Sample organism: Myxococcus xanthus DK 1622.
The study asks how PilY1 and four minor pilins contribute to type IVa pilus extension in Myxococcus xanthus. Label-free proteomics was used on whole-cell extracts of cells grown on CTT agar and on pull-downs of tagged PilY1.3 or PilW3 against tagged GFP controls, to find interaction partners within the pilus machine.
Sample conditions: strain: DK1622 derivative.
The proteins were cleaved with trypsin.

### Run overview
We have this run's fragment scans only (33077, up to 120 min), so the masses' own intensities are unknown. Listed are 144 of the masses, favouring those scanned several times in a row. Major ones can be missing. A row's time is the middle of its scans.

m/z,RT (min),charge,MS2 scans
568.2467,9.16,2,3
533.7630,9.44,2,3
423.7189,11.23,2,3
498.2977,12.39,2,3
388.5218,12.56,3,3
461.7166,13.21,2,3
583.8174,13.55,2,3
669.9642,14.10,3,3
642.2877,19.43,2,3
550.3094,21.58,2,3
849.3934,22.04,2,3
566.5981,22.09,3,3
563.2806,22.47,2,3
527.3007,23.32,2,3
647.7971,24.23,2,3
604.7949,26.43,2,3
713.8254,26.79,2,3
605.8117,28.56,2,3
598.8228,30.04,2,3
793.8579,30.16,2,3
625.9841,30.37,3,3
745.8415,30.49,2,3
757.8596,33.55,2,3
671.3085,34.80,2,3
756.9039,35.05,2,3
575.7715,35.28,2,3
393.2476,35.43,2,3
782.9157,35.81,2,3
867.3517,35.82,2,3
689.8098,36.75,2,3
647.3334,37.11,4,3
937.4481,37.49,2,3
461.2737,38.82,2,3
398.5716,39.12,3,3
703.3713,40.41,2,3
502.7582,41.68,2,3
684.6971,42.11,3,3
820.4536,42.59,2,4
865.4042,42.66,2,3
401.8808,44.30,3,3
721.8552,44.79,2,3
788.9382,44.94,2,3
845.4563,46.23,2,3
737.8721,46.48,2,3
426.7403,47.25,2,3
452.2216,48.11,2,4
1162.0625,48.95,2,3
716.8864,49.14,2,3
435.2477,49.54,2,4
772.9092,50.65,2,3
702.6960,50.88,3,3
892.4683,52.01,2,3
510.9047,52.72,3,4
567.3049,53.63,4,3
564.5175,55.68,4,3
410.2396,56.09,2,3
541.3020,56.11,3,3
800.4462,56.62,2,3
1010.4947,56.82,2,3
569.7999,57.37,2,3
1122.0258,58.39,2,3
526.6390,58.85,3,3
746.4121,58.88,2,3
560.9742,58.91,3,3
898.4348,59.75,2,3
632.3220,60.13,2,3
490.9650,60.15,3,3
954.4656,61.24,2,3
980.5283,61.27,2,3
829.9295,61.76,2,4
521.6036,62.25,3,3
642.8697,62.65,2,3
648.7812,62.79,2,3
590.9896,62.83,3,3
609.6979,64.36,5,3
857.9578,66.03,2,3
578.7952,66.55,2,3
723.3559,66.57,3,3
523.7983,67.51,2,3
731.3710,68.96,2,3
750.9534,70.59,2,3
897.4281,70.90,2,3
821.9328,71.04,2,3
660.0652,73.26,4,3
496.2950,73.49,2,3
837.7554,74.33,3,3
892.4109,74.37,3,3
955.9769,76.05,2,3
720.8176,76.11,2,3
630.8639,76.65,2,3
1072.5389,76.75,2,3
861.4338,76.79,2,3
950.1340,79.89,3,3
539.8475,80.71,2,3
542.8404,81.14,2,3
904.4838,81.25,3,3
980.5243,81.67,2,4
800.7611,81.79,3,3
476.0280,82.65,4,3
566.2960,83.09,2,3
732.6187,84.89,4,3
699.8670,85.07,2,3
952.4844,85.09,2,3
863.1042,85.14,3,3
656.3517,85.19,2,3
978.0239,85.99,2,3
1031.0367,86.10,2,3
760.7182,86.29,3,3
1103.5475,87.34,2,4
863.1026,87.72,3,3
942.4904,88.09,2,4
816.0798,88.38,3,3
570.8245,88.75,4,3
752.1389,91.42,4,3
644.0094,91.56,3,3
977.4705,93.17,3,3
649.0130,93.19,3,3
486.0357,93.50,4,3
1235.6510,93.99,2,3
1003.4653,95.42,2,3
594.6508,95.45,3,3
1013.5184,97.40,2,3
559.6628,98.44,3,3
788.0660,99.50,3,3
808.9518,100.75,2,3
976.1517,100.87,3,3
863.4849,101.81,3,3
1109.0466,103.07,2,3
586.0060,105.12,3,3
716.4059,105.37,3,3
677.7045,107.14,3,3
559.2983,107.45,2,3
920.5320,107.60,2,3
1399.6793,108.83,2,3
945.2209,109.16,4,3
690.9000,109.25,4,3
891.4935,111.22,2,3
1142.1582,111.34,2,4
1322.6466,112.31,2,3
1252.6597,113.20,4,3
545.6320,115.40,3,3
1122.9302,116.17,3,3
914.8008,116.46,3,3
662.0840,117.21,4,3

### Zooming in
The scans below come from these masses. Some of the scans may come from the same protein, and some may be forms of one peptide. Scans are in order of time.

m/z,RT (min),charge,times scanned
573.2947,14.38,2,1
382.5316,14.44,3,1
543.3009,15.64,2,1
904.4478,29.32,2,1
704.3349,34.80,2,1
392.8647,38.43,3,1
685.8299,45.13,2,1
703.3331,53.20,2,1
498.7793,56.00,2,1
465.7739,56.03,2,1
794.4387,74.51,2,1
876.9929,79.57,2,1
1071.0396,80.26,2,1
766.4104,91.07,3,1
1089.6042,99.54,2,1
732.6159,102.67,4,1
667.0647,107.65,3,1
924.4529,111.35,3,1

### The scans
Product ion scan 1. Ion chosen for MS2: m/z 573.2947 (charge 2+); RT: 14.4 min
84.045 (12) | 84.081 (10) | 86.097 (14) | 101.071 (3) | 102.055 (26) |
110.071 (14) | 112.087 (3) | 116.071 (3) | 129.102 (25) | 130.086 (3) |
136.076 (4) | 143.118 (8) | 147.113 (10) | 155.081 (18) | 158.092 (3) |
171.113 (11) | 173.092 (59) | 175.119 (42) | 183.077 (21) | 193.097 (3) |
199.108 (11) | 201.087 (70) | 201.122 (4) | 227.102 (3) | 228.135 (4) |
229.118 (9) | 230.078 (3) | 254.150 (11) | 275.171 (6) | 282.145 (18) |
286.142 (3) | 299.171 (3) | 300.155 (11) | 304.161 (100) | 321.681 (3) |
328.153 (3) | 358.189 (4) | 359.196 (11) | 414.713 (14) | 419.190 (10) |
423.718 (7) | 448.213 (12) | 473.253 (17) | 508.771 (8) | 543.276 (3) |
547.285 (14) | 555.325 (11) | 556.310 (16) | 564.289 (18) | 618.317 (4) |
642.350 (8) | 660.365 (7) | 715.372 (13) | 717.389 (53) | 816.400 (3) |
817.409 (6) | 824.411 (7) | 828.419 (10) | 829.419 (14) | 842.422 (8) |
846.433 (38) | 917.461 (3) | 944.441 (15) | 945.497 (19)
Labelled peaks:
Imm-E-H2O: 84.045
Imm-K-NH3: 84.081
Imm-L/I: 86.097
a1: 102.055
Imm-R-NH3: 112.087
internal-AV-CO: 143.118
y1-NH3: 158.092
internal-AV: 171.113
a2: 173.092
y1: 175.119
b2-H2O: 183.077
b2: 201.087
internal-VE-CO: 201.122
internal-VE: 229.118
b3-H2O: 282.145
b3: 300.155
y2: 304.161
y5-H2O^2: 321.681
y6^2: 359.196
y7-H2O^2: 414.713
y3: 419.190
y7^2: 423.718
y8^2: 473.253
y9^2: 508.771
y4: 547.285
precursor-H2O^2: 564.289
y5-H2O: 642.350
y5: 660.365
y6: 717.389
b8-H2O: 824.411
y7-H2O: 828.419
b8: 842.422
y7: 846.433
y8: 945.497
ID: EAVEGLKDER - 99%
Source protein: Glycosyl transferase, group 2 family protein (MXAN_2359, Q1D9U4)

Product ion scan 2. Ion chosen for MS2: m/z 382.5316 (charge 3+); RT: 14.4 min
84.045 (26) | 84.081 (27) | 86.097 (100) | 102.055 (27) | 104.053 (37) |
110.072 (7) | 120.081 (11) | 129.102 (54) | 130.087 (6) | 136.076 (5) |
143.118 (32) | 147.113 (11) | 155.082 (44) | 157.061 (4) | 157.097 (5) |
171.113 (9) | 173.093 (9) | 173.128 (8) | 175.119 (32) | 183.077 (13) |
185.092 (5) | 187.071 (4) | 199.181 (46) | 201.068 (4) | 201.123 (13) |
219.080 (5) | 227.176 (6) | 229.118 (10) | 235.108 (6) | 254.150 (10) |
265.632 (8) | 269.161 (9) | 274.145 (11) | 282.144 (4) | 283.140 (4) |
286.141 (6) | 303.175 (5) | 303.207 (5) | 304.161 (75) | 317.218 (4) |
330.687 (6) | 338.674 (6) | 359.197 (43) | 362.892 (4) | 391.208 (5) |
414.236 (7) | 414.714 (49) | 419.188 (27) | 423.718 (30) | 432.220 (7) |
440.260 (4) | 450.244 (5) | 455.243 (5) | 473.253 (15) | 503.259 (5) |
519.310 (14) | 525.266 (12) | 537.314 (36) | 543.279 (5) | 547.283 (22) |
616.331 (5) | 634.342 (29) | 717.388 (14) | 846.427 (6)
Same neutral mass as scan 1, in a different charge state and at about the same time. Recurring here: that scan's y2, y3, y4, y6, y6^2, y7, y7^2 and y8^2.
Labelled peaks:
Imm-E-H2O: 84.045
Imm-K-NH3: 84.081
Imm-L/I: 86.097
a1: 102.055
internal-AV-CO: 143.118
internal-AV: 171.113
a2: 173.093
y1: 175.119
b2-H2O: 183.077
internal-EG: 187.071
internal-VE-CO: 201.123
internal-VE: 229.118
y4-NH3^2: 265.632
y4^2: 274.145
b3-H2O: 282.144
internal-VEG: 286.141
y2: 304.161
y5^2: 330.687
y6^2: 359.197
internal-GLKD: 414.236
y7-H2O^2: 414.714
y3: 419.188
y7^2: 423.718
y8^2: 473.253
y4: 547.283
y6: 717.388
y7: 846.427
ID: EAVEGLKDER - 99%
Source protein: Glycosyl transferase, group 2 family protein (MXAN_2359, Q1D9U4)

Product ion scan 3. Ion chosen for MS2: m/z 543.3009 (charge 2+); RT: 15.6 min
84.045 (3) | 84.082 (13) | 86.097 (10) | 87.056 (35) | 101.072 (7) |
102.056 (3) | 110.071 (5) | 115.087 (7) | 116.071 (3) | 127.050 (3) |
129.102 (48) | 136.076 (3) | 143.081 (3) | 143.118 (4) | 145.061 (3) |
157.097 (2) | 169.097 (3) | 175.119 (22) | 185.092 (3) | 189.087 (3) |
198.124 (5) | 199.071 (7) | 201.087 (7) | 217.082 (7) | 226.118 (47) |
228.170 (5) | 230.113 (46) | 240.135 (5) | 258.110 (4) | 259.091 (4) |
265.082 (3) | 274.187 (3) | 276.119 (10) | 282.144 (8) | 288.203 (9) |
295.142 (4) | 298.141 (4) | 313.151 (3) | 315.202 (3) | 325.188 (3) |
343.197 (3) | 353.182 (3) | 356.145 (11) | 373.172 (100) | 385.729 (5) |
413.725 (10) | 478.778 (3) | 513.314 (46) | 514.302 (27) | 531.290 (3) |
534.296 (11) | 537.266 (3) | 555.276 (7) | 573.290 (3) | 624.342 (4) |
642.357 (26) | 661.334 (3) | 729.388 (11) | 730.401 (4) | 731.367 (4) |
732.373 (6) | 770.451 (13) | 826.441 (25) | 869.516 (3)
Labelled peaks:
Imm-E-H2O: 84.045
Imm-K-NH3: 84.082
Imm-L/I: 86.097
a1: 102.056
y1: 175.119
a2: 189.087
b2-H2O: 199.071
b2: 217.082
b3-H2O: 298.141
internal-SVK: 315.202
y7^2: 385.729
y9^2: 478.778
y5: 513.314
precursor-H2O^2: 534.296
b5-H2O: 555.276
b5: 573.290
y6-H2O: 624.342
y6: 642.357
y7: 770.451
y8: 869.516
ID: ESVKEPGIAR - 99%
Source protein: Antibiotic biosynthesis monooxygenase family protein (MXAN_2882, Q1D8D0)

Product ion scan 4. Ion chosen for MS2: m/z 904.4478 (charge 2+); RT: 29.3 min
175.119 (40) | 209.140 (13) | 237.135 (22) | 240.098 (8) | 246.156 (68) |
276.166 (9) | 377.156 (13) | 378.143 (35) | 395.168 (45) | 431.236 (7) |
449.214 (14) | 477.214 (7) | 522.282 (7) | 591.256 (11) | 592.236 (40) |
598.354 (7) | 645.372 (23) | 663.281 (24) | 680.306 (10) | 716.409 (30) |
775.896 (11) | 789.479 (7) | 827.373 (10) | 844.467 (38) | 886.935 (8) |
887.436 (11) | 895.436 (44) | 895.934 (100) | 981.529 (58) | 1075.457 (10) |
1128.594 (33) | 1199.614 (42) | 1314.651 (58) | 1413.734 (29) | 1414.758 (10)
Labelled peaks:
y1: 175.119
internal-HV-CO: 209.140
internal-HV: 237.135
b2-H2O: 240.098
y2: 246.156
b3-H2O: 377.156
b3-NH3: 378.143
b3: 395.168
y4: 431.236
b4-NH3: 477.214
b5-H2O: 591.256
b5-NH3: 592.236
y6: 645.372
b6-NH3: 663.281
b6: 680.306
y7: 716.409
y14^2: 775.896
b7: 827.373
y8: 844.467
precursor-H2O^2: 895.436
precursor-NH3^2: 895.934
y9: 981.529
b9-NH3: 1075.457
y10: 1128.594
y11: 1199.614
y12: 1314.651
y13: 1413.734
ID: QEHVDAFHQATLANAR - 99%
Source protein: Antibiotic biosynthesis monooxygenase family protein (MXAN_2882, Q1D8D0)

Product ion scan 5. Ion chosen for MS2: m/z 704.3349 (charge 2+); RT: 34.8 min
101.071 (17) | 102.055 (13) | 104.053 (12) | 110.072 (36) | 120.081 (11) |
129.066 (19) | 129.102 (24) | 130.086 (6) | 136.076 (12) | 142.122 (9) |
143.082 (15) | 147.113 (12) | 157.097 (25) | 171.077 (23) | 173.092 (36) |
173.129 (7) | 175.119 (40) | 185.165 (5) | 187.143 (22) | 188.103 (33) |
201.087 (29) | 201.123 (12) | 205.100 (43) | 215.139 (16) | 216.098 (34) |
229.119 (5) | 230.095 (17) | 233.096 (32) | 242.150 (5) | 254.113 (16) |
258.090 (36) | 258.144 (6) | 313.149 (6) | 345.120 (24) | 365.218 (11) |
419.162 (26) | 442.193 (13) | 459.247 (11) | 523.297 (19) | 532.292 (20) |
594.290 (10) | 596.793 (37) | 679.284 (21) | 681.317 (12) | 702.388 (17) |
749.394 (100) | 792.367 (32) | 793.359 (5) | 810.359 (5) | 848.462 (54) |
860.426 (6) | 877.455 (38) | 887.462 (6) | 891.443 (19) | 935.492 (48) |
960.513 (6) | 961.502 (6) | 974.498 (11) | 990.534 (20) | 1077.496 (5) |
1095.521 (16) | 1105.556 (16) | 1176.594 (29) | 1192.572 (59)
Labelled peaks:
Imm-Q: 101.071
Imm-F: 120.081
y1: 175.119
a2: 188.103
b2: 216.098
b3: 313.149
internal-PC(+57.02)S: 345.120
y8-H2O^2: 459.247
y10^2: 596.793
y7: 848.462
y8: 935.492
y9: 1095.521
y10: 1192.572
ID: NTPC(+57.02)SPTFTQVR - 90%
Source protein: FTP domain-containing protein (MXAN_3676, Q1D660)

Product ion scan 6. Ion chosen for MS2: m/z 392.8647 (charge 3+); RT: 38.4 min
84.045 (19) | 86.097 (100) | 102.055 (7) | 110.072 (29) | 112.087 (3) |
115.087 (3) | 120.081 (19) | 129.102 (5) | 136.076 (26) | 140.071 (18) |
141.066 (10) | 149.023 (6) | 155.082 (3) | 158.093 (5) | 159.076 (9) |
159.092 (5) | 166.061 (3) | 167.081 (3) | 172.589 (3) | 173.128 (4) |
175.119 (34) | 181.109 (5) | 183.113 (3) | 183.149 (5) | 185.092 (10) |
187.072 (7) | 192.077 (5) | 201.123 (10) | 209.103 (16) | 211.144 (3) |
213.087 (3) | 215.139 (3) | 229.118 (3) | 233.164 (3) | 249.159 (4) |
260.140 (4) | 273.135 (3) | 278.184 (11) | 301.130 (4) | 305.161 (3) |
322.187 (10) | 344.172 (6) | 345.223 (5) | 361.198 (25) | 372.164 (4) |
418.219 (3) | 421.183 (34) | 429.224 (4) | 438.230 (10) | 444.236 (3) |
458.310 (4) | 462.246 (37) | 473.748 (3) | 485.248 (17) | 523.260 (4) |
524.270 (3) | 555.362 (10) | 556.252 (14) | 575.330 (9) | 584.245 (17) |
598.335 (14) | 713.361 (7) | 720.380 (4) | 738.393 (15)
Labelled peaks:
Imm-E-H2O: 84.045
Imm-L/I: 86.097
a1: 102.055
Imm-H: 110.072
Imm-R-NH3: 112.087
Imm-Y: 136.076
y1-NH3: 158.093
Imm-W: 159.092
y2-NH3^2: 172.589
y1: 175.119
internal-AH-CO: 181.109
internal-AH: 209.103
b2-H2O: 213.087
internal-LT: 215.139
internal-HY-CO: 273.135
internal-HY: 301.130
y2-NH3: 344.172
y2: 361.198
internal-AHY: 372.164
b4-H2O: 421.183
y6-H2O^2: 429.224
y6^2: 438.230
y3-H2O: 444.236
y3: 462.246
y7^2: 473.748
internal-AHYL: 485.248
y8^2: 524.270
y4: 575.330
b5-H2O: 584.245
y5-H2O: 720.380
y5: 738.393
ID: ETAHYLTWR - 99%
Source protein: Antibiotic biosynthesis monooxygenase family protein (MXAN_2882, Q1D8D0)

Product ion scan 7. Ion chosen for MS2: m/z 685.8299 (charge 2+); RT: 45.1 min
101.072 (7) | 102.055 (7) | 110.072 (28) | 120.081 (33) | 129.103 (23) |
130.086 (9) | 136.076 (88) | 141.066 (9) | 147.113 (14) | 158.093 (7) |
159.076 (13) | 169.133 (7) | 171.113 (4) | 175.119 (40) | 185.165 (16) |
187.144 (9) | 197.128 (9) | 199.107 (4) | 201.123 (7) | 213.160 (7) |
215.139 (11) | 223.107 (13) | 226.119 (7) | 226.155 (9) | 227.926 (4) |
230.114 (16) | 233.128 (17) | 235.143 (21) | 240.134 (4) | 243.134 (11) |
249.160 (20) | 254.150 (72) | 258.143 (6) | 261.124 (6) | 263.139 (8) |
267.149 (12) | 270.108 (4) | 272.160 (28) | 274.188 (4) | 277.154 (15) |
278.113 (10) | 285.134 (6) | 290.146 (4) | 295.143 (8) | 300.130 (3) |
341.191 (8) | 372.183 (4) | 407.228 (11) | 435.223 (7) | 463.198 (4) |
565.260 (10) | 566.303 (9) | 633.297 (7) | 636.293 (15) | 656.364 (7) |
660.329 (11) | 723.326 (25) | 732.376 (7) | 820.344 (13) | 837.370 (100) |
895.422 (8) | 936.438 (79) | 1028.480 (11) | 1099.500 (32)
Labelled peaks:
Imm-Y: 136.076
b2-H2O: 141.066
y1-NH3: 158.093
b2: 159.076
y1: 175.119
internal-TL-CO: 187.144
internal-TL-H2O: 197.128
internal-TL: 215.139
internal-YV-CO: 235.143
internal-LY-CO: 249.160
b3-H2O: 254.150
internal-YV: 263.139
b3: 272.160
y2: 274.188
internal-LY: 277.154
a4: 407.228
b4: 435.223
y4: 565.260
y5: 636.293
y6: 723.326
y7-NH3: 820.344
y7: 837.370
y8: 936.438
y9: 1099.500
ID: GTLYVNSAC(+57.02)MVR - 99%
Source protein: Glycosyl transferase, group 2 family protein (MXAN_2359, Q1D9U4)

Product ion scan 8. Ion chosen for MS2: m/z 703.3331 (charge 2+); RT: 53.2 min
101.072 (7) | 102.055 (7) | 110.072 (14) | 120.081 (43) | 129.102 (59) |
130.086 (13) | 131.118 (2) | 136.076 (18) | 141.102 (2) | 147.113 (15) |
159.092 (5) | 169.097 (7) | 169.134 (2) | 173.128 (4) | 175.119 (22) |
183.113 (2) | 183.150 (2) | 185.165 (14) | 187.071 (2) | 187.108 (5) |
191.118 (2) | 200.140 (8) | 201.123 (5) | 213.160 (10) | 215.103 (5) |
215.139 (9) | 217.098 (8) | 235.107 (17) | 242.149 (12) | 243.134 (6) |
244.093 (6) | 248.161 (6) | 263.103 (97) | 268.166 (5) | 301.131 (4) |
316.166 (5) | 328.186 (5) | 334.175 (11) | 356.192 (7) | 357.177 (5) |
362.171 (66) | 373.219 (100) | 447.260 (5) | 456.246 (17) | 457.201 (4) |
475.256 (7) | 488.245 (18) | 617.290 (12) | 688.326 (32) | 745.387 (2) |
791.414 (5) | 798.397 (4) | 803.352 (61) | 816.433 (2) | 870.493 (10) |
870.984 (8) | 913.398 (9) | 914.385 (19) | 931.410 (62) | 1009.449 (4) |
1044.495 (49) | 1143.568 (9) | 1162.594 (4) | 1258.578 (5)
Labelled peaks:
Imm-Q: 101.072
Imm-E: 102.055
Imm-F: 120.081
y1: 175.119
internal-VL-CO: 185.165
internal-DA: 187.071
internal-DV-CO: 187.108
internal-VL: 213.160
internal-DV: 215.103
a2: 235.107
internal-LQ: 242.149
internal-QD: 244.093
b2: 263.103
internal-DVL: 328.186
a3: 334.175
y3-NH3: 356.192
internal-LQD: 357.177
b3: 362.171
y3: 373.219
a4: 447.260
internal-DVLQ: 456.246
y8-H2O^2: 457.201
b4: 475.256
y4: 488.245
y5: 617.290
y6: 688.326
y7: 803.352
y8-H2O: 913.398
y8-NH3: 914.385
y8: 931.410
y9: 1044.495
y10: 1143.568
ID: FDVLQDAEDPTR - 99%
Source protein: Antibiotic biosynthesis monooxygenase family protein (MXAN_2882, Q1D8D0)

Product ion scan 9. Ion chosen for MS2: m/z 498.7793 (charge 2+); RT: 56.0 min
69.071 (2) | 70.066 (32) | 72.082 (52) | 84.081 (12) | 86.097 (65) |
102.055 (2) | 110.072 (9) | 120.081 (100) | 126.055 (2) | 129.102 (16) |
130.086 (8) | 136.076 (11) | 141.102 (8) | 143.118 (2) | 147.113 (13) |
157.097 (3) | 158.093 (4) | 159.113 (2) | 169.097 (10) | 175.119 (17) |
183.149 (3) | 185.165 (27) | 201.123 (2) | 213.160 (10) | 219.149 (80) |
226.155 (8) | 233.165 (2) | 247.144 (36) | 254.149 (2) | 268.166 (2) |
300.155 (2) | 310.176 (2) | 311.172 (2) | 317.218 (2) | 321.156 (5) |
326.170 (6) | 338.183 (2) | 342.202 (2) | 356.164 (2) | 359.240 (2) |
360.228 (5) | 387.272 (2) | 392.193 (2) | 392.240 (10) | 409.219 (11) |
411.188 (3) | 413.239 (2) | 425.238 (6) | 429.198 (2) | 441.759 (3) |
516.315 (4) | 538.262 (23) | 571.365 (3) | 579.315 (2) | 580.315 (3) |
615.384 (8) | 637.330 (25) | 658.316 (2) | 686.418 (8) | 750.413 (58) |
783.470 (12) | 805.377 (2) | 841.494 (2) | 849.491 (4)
Labelled peaks:
Imm-V: 72.082
Imm-L/I: 86.097
Imm-E: 102.055
Imm-F: 120.081
Imm-Y: 136.076
y1-NH3: 158.093
y1: 175.119
internal-VL-CO: 185.165
internal-VL: 213.160
a2: 219.149
b2: 247.144
internal-VEA: 300.155
y2-NH3: 321.156
y2: 338.183
internal-LVE: 342.202
b3: 360.228
y3-NH3: 392.193
y3: 409.219
internal-LVEA: 413.239
y4: 538.262
y5: 637.330
y6: 750.413
ID: FVLVEAYR - 99%
Source protein: Antibiotic biosynthesis monooxygenase family protein (MXAN_2882, Q1D8D0)

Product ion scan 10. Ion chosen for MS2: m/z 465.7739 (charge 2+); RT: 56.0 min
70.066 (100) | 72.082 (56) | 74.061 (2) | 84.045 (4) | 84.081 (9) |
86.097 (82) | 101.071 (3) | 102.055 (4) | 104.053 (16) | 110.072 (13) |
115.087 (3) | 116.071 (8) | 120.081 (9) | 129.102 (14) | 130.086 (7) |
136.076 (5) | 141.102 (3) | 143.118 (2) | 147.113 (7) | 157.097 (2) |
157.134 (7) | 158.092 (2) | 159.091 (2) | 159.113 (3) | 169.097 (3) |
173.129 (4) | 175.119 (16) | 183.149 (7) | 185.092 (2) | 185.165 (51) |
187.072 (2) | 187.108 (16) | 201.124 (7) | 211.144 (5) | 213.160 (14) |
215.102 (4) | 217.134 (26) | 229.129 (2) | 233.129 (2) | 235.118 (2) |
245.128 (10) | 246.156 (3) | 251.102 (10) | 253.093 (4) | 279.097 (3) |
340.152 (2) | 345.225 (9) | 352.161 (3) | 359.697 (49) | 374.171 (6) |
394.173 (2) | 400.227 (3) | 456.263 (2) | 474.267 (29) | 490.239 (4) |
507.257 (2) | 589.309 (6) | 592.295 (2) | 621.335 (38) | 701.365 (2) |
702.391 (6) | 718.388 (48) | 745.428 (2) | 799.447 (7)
Labelled peaks:
Imm-P: 70.066
Imm-V: 72.082
Imm-E-H2O: 84.045
Imm-L/I: 86.097
Imm-E: 102.055
Imm-F: 120.081
y1-NH3: 158.092
y1: 175.119
internal-LP-CO: 183.149
a2: 185.165
internal-LP: 211.144
b2: 213.160
internal-PF-CO: 217.134
y2-NH3: 229.129
internal-PF: 245.128
y2: 246.156
y3: 345.225
y6^2: 359.697
internal-PFE: 374.171
y4: 474.267
y5: 621.335
y6-NH3: 701.365
y6: 718.388
ID: VLPFEVAR - 99%
Source protein: Glycosyl transferase, group 2 family protein (MXAN_2359, Q1D9U4)

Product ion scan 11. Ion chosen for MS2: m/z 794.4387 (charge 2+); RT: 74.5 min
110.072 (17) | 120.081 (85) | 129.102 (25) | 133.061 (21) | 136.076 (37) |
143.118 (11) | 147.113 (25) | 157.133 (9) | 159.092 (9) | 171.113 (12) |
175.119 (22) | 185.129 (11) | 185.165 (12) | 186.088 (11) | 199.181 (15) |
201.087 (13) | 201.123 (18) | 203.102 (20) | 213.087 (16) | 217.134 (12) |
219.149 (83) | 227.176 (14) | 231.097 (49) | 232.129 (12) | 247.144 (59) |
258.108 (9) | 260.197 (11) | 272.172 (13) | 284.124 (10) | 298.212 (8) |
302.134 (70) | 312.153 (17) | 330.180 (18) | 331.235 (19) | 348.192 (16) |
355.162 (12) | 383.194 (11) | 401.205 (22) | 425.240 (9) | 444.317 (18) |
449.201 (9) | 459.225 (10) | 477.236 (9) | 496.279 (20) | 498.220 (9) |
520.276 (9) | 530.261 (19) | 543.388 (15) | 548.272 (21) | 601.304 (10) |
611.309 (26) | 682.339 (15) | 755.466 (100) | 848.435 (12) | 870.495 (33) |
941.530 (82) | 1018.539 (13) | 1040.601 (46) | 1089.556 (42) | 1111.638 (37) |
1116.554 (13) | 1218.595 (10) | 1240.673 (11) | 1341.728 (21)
Labelled peaks:
Imm-F: 120.081
y1-H2O: 129.102
internal-AV-CO: 143.118
y1: 147.113
internal-LA-CO: 157.133
internal-AV: 171.113
internal-LA: 185.129
internal-EA: 201.087
internal-VT: 201.123
internal-TE-CO: 203.102
internal-DP: 213.087
a2: 219.149
internal-TE: 231.097
b2: 247.144
y2: 260.197
internal-ADP: 284.124
internal-LAI: 298.212
internal-TEA: 302.134
internal-PDV: 312.153
b3-H2O: 330.180
y3: 331.235
b3: 348.192
internal-VADP: 383.194
internal-VTEA: 401.205
internal-PDVL: 425.240
y4: 444.317
b4-H2O: 459.225
b4: 477.236
internal-PDVLA: 496.279
a5: 520.276
b5-H2O: 530.261
y5: 543.388
b5: 548.272
y7: 755.466
y8: 870.495
y9: 941.530
y10: 1040.601
y11: 1111.638
y12: 1240.673
y13: 1341.728
ID: FVTEAVADPDVLAIK - 99%
Source protein: Polyphosphate kinase (ppk, Q1DG84)

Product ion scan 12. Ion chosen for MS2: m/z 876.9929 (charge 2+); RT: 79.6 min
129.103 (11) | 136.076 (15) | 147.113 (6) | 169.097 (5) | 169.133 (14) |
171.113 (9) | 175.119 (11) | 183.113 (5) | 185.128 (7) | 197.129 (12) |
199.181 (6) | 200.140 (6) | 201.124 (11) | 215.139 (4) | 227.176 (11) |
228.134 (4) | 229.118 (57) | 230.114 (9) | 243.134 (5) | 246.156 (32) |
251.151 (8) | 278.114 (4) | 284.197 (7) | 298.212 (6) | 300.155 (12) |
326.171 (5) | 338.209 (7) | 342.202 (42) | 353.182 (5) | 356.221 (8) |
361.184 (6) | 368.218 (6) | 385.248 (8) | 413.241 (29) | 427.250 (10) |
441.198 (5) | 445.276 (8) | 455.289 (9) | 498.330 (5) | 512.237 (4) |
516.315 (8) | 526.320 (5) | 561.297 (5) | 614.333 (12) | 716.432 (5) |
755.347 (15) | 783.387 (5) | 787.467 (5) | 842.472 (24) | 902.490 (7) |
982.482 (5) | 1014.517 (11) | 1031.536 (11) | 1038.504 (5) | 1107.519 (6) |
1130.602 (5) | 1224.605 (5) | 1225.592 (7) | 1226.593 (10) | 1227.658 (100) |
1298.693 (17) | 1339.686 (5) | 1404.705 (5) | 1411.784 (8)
Labelled peaks:
y1-H2O: 129.103
y1: 147.113
internal-AP: 169.097
internal-PV-CO: 169.133
internal-LA: 185.128
internal-PV: 197.129
internal-IL-CO: 199.181
internal-QV-CO: 200.140
a2: 201.124
internal-EI-CO: 215.139
internal-IL: 227.176
internal-QV: 228.134
b2: 229.118
internal-EI: 243.134
internal-ILA: 298.212
internal-PVE: 326.171
internal-EIL-H2O: 338.209
b3: 342.202
internal-EIL: 356.221
internal-PVED: 441.198
y4: 445.276
b4: 455.289
a5: 498.330
internal-PVEDA: 512.237
y5: 516.315
b5: 526.320
y12^2: 614.333
y7: 716.432
y8: 787.467
y9: 902.490
y10-NH3: 1014.517
y10: 1031.536
y11: 1130.602
y12: 1227.658
y13: 1298.693
y14: 1411.784
ID: VEILAPVEDASLAAQVK - 99%
Source protein: Polyphosphate kinase (ppk, Q1DG84)
Likely co-fragmented peptide: HLFGEGNPSVSVYNLGDPALTVDAR/3 at m/z 876.77, with y1 175.119, y2 246.156, b2 251.151, y3 361.184, y5 561.297, b7 755.347, y8 842.472, b10 1038.504, b12 1224.605, y13 1404.705

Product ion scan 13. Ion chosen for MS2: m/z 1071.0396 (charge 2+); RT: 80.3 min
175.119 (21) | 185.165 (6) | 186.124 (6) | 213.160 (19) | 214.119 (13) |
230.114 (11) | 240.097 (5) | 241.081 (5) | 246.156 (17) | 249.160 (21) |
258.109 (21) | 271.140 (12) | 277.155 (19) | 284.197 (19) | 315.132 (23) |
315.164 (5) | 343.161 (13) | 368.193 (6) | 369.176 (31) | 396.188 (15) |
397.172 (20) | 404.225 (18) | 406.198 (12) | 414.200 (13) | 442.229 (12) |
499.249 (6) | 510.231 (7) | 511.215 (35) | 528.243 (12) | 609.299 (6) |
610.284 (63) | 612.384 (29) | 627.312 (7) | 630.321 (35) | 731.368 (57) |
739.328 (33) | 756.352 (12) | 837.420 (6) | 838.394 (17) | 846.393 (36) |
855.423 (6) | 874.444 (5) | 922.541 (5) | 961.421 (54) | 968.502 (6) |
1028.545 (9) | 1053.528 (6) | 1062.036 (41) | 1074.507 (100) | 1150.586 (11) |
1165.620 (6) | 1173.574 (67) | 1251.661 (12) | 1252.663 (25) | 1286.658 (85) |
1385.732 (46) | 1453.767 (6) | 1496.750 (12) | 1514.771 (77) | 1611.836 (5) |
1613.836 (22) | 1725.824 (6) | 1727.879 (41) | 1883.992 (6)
Labelled peaks:
y1: 175.119
internal-VL-CO: 185.165
internal-VN-CO: 186.124
internal-VL: 213.160
internal-VN: 214.119
a2: 230.114
b2-H2O: 240.097
b2-NH3: 241.081
y2: 246.156
b2: 258.109
internal-GVN: 271.140
b3: 315.132
internal-NVE: 343.161
b4-H2O: 396.188
b4-NH3: 397.172
y4: 404.225
b4: 414.200
internal-VNVE: 442.229
b5-H2O: 510.231
b5-NH3: 511.215
b5: 528.243
b6-H2O: 609.299
b6-NH3: 610.284
b6: 627.312
y6: 630.321
y7: 731.368
b7-NH3: 739.328
b7: 756.352
b8-NH3: 838.394
y8: 846.393
b8: 855.423
y9: 961.421
b9: 968.502
precursor-H2O^2: 1062.036
y10: 1074.507
y11: 1173.574
y12: 1286.658
y13: 1385.732
y14-H2O: 1496.750
y14: 1514.771
y15: 1613.836
y16: 1727.879
ID: QEGVNVEVLVLDDTPEGTAR - 99%
Source protein: Glycosyl transferase, group 2 family protein (MXAN_2359, Q1D9U4)

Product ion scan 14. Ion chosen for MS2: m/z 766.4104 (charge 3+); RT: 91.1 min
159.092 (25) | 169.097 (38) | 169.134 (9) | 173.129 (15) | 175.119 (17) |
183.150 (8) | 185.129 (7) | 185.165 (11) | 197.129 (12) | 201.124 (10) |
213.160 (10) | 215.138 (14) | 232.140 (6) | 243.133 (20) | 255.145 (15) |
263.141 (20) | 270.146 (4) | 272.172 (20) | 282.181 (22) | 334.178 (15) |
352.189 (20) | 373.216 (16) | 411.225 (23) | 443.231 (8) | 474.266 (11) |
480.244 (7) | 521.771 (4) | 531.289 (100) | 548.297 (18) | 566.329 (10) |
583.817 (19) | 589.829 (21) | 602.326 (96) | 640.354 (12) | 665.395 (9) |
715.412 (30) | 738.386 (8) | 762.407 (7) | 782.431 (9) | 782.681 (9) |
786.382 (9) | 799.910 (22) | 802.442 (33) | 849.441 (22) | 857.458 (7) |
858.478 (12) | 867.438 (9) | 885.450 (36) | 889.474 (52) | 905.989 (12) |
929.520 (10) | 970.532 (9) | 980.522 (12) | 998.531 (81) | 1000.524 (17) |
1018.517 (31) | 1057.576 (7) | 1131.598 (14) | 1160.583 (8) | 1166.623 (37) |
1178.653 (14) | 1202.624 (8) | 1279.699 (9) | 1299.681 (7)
Labelled peaks:
internal-PA: 169.097
internal-LS-CO: 173.129
y1: 175.119
internal-AL: 185.129
a2: 185.165
internal-LS: 201.124
b2: 213.160
internal-LE-CO: 215.138
internal-LE: 243.133
y2-NH3: 255.145
y2: 272.172
b3-H2O: 282.181
y3: 373.216
internal-PALE: 411.225
b8^2: 443.231
y4: 474.266
y5: 531.289
b10^2: 548.297
b11^2: 583.817
y6: 602.326
b12^2: 640.354
y7: 715.412
b7: 738.386
y8: 802.442
a8: 857.458
b8-H2O: 867.438
b8: 885.450
y9: 889.474
a9: 970.532
b9-H2O: 980.522
b9: 998.531
y10: 1018.517
y11: 1131.598
b11: 1166.623
y12: 1202.624
b12: 1279.699
y13: 1299.681
ID: VLSVHSDFLPALESSLAGTTPR - 99%
Source protein: FTP domain-containing protein (MXAN_3676, Q1D660)

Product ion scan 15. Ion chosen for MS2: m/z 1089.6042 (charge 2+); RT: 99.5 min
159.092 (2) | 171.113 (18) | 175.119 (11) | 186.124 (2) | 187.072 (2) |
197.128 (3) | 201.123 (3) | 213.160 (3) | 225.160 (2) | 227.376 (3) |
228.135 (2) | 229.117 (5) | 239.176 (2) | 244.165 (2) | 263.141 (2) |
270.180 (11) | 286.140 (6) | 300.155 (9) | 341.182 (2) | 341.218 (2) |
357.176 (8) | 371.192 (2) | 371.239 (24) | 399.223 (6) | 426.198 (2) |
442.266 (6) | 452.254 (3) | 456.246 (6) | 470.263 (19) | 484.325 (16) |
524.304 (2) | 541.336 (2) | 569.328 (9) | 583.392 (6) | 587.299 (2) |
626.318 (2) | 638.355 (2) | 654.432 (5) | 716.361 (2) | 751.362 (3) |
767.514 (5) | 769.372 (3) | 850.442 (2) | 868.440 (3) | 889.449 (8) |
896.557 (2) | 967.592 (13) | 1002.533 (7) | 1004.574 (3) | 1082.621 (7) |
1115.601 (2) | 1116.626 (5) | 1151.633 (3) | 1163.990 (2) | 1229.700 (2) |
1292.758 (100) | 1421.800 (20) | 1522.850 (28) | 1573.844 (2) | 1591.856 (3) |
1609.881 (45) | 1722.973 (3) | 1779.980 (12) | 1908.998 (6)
Labelled peaks:
b2: 171.113
y1: 175.119
internal-EG: 187.072
internal-PV: 197.128
internal-LS: 201.123
internal-VL: 213.160
internal-VE: 229.117
b3: 270.180
internal-VEG: 286.140
internal-AVE: 300.155
internal-AVEG: 357.176
y3: 371.239
b4: 399.223
b5: 456.246
y4: 484.325
a6: 541.336
b6: 569.328
y5: 583.392
b7-H2O: 638.355
y6: 654.432
y7: 767.514
b9-H2O: 868.440
y8: 896.557
y9: 967.592
y10: 1082.621
y12: 1292.758
y13: 1421.800
y14: 1522.850
y15-H2O: 1591.856
y15: 1609.881
y16: 1722.973
y17: 1779.980
ID: VAVEGLSTEPIDAELAVLPVR - 99%
Source protein: FTP domain-containing protein (MXAN_3676, Q1D660)

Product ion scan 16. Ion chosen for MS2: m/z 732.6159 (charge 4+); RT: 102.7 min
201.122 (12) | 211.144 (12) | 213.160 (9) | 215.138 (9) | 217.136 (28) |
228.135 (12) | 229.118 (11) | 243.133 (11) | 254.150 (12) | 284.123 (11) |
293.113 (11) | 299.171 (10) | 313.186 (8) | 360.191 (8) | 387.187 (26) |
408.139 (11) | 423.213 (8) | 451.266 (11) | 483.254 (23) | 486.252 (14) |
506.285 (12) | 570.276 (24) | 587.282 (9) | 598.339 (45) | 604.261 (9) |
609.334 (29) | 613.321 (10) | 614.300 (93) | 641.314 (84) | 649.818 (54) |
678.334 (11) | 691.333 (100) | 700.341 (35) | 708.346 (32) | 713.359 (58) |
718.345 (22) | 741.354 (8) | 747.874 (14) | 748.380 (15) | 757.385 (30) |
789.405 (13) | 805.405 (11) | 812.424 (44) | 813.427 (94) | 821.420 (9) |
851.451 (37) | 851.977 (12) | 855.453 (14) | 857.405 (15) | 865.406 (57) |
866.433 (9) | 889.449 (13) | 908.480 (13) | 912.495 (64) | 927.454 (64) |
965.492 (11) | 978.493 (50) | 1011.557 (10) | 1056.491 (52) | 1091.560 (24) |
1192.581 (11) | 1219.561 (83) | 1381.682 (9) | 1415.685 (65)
Labelled peaks:
internal-PL: 211.144
internal-TI: 215.138
internal-LGG: 228.135
internal-YE: 293.113
internal-PVY: 360.191
internal-YED: 408.139
b3: 423.213
y3: 451.266
b9^2: 483.254
b4: 570.276
internal-PLGGFD: 587.282
y4: 598.339
internal-PVYED: 604.261
a5: 613.321
b11^2: 614.300
b5: 641.314
b12^2: 649.818
b13-H2O^2: 691.333
b13^2: 700.341
y11^2: 708.346
y5: 713.359
b14-H2O^2: 747.874
b14-NH3^2: 748.380
b15^2: 805.405
y6: 812.424
b7: 851.451
b8: 908.480
y7: 927.454
b9: 965.492
y8: 1056.491
y9: 1219.561
b13-H2O: 1381.682
y11: 1415.685
ID: REHFAPLGGFDATIPVYEDVDFYLR - 99%
Source protein: Glycosyl transferase, group 2 family protein (MXAN_2359, Q1D9U4)
Likely co-fragmented peptide: LGTAEVESALVAHEAVAEAAVVGFPHDLK/4 at m/z 733.39, with y5 609.334, y7 813.427, y8 912.495, y9 1011.557

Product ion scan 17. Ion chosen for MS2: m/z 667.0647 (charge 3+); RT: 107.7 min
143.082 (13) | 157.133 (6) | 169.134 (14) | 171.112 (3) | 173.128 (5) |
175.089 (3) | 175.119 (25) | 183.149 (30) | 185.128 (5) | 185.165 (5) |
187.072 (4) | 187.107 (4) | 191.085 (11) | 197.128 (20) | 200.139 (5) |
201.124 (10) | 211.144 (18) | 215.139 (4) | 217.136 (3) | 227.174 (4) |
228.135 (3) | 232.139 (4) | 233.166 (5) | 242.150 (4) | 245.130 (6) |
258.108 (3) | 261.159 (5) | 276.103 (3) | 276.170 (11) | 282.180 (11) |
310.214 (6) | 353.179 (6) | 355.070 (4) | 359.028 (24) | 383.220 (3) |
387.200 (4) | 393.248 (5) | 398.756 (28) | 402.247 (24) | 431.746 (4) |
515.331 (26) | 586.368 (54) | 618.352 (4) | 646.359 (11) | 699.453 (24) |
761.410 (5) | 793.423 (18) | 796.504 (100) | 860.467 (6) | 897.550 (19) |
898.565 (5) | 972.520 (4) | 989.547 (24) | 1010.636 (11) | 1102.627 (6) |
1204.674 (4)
Labelled peaks:
internal-LA-CO: 157.133
internal-PV-CO: 169.134
internal-IG: 171.112
y1: 175.119
internal-PL-CO: 183.149
internal-LA: 185.128
internal-PV: 197.128
internal-PL: 211.144
internal-LT: 215.139
internal-GLG: 228.135
y2: 232.139
internal-IF-CO: 233.166
internal-QI: 242.150
internal-FP: 245.130
internal-EQ: 258.108
internal-IF: 261.159
b2: 276.170
internal-PLA: 282.180
internal-PVL: 310.214
b3-H2O: 387.200
y8^2: 398.756
y4: 402.247
y5: 515.331
y6: 586.368
b5: 646.359
y7: 699.453
b6: 793.423
y8: 796.504
y9: 897.550
b8-NH3: 972.520
b8: 989.547
y10: 1010.636
b9: 1102.627
ID: FKEQIFPVLTPLAIGLGR - 99%
Source protein: Polyphosphate kinase (ppk, Q1DG84)

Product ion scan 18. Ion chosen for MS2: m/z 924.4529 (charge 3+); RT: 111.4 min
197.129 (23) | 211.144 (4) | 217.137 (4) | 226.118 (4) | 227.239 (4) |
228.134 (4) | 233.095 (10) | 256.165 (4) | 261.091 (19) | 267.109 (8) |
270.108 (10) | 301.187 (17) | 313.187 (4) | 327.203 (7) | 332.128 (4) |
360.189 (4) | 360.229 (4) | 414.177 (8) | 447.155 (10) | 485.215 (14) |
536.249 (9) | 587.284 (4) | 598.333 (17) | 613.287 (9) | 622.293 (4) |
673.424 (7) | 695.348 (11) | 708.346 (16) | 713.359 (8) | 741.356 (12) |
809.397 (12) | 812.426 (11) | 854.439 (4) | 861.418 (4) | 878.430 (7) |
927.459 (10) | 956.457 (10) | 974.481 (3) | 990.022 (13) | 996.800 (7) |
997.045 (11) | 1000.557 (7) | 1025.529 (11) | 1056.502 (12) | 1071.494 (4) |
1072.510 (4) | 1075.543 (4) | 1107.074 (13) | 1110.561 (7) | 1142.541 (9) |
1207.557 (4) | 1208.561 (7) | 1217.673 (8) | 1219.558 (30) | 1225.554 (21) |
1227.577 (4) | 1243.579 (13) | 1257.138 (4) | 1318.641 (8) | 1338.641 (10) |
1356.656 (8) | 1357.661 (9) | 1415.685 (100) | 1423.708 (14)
Relative to scan 16, the neutral mass is about 156.10 Da lighter. Recurring here: that scan's y4, y5, y6, y7, y8, y9, y11 and y11^2. Moved by the same mass: that scan's b3 to 267.109 (b2 here), b4 to 414.177 (b3 here), b5 to 485.215 (b4 here), b7 to 695.348 (b6 here), b9 to 809.397 (b8 here).
Labelled peaks:
internal-PV: 197.129
internal-PL: 211.144
internal-LGG: 228.134
b2: 267.109
internal-PVY: 360.189
b3: 414.177
b4: 485.215
b10^2: 536.249
internal-PLGGFD: 587.284
y4: 598.333
b12-H2O^2: 613.287
b12^2: 622.293
b6: 695.348
y11^2: 708.346
y5: 713.359
b8: 809.397
y6: 812.426
y7: 927.459
b9: 956.457
y8: 1056.502
b10: 1071.494
b11: 1142.541
y9: 1219.558
b12-H2O: 1225.554
b12: 1243.579
y10: 1318.641
b13-H2O: 1338.641
b13: 1356.656
b13 isotope: 1357.661
y11: 1415.685
ID: EHFAPLGGFDATIPVYEDVDFYLR - 98%
Source protein: Glycosyl transferase, group 2 family protein (MXAN_2359, Q1D9U4)

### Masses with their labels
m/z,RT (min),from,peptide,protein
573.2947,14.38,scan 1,EAVEGLKDER,"Glycosyl transferase, group 2 family protein (Q1D9U4)"
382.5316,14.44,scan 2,EAVEGLKDER,"Glycosyl transferase, group 2 family protein (Q1D9U4)"
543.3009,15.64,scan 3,ESVKEPGIAR,Antibiotic biosynthesis monooxygenase family protein (Q1D8D0)
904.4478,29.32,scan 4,QEHVDAFHQATLANAR,Antibiotic biosynthesis monooxygenase family protein (Q1D8D0)
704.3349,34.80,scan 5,NTPC(+57.02)SPTFTQVR,FTP domain-containing protein (Q1D660)
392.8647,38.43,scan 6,ETAHYLTWR,Antibiotic biosynthesis monooxygenase family protein (Q1D8D0)
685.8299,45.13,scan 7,GTLYVNSAC(+57.02)MVR,"Glycosyl transferase, group 2 family protein (Q1D9U4)"
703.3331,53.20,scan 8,FDVLQDAEDPTR,Antibiotic biosynthesis monooxygenase family protein (Q1D8D0)
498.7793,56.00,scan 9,FVLVEAYR,Antibiotic biosynthesis monooxygenase family protein (Q1D8D0)
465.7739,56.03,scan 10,VLPFEVAR,"Glycosyl transferase, group 2 family protein (Q1D9U4)"
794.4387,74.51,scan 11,FVTEAVADPDVLAIK,ppk
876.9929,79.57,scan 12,VEILAPVEDASLAAQVK,ppk
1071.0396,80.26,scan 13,QEGVNVEVLVLDDTPEGTAR,"Glycosyl transferase, group 2 family protein (Q1D9U4)"
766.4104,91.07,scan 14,VLSVHSDFLPALESSLAGTTPR,FTP domain-containing protein (Q1D660)
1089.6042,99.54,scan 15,VAVEGLSTEPIDAELAVLPVR,FTP domain-containing protein (Q1D660)
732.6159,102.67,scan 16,REHFAPLGGFDATIPVYEDVDFYLR,"Glycosyl transferase, group 2 family protein (Q1D9U4)"
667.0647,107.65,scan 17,FKEQIFPVLTPLAIGLGR,ppk
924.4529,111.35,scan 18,EHFAPLGGFDATIPVYEDVDFYLR,"Glycosyl transferase, group 2 family protein (Q1D9U4)"

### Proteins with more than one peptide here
- Scans 1, 2, 7, 10, 13, 16 and 18: 6 peptides of Glycosyl transferase, group 2 family protein (MXAN_2359, Q1D9U4). These scans cover residues 38-67, 172-208 and 272-279 of its 292 residues.
- Scans 3, 4, 6, 8 and 9: 5 peptides of Antibiotic biosynthesis monooxygenase family protein (MXAN_2882, Q1D8D0). These scans cover residues 16-61 and 71-79 of its 105 residues.
- Scans 5, 14 and 15: 3 peptides of FTP domain-containing protein (MXAN_3676, Q1D660). These scans cover residues 170-191, 228-248 and 624-635 of its 697 residues.
- Scans 11, 12 and 17: 3 peptides of Polyphosphate kinase (ppk, Q1DG84). These scans cover residues 156-173, 381-395 and 647-663 of its 720 residues.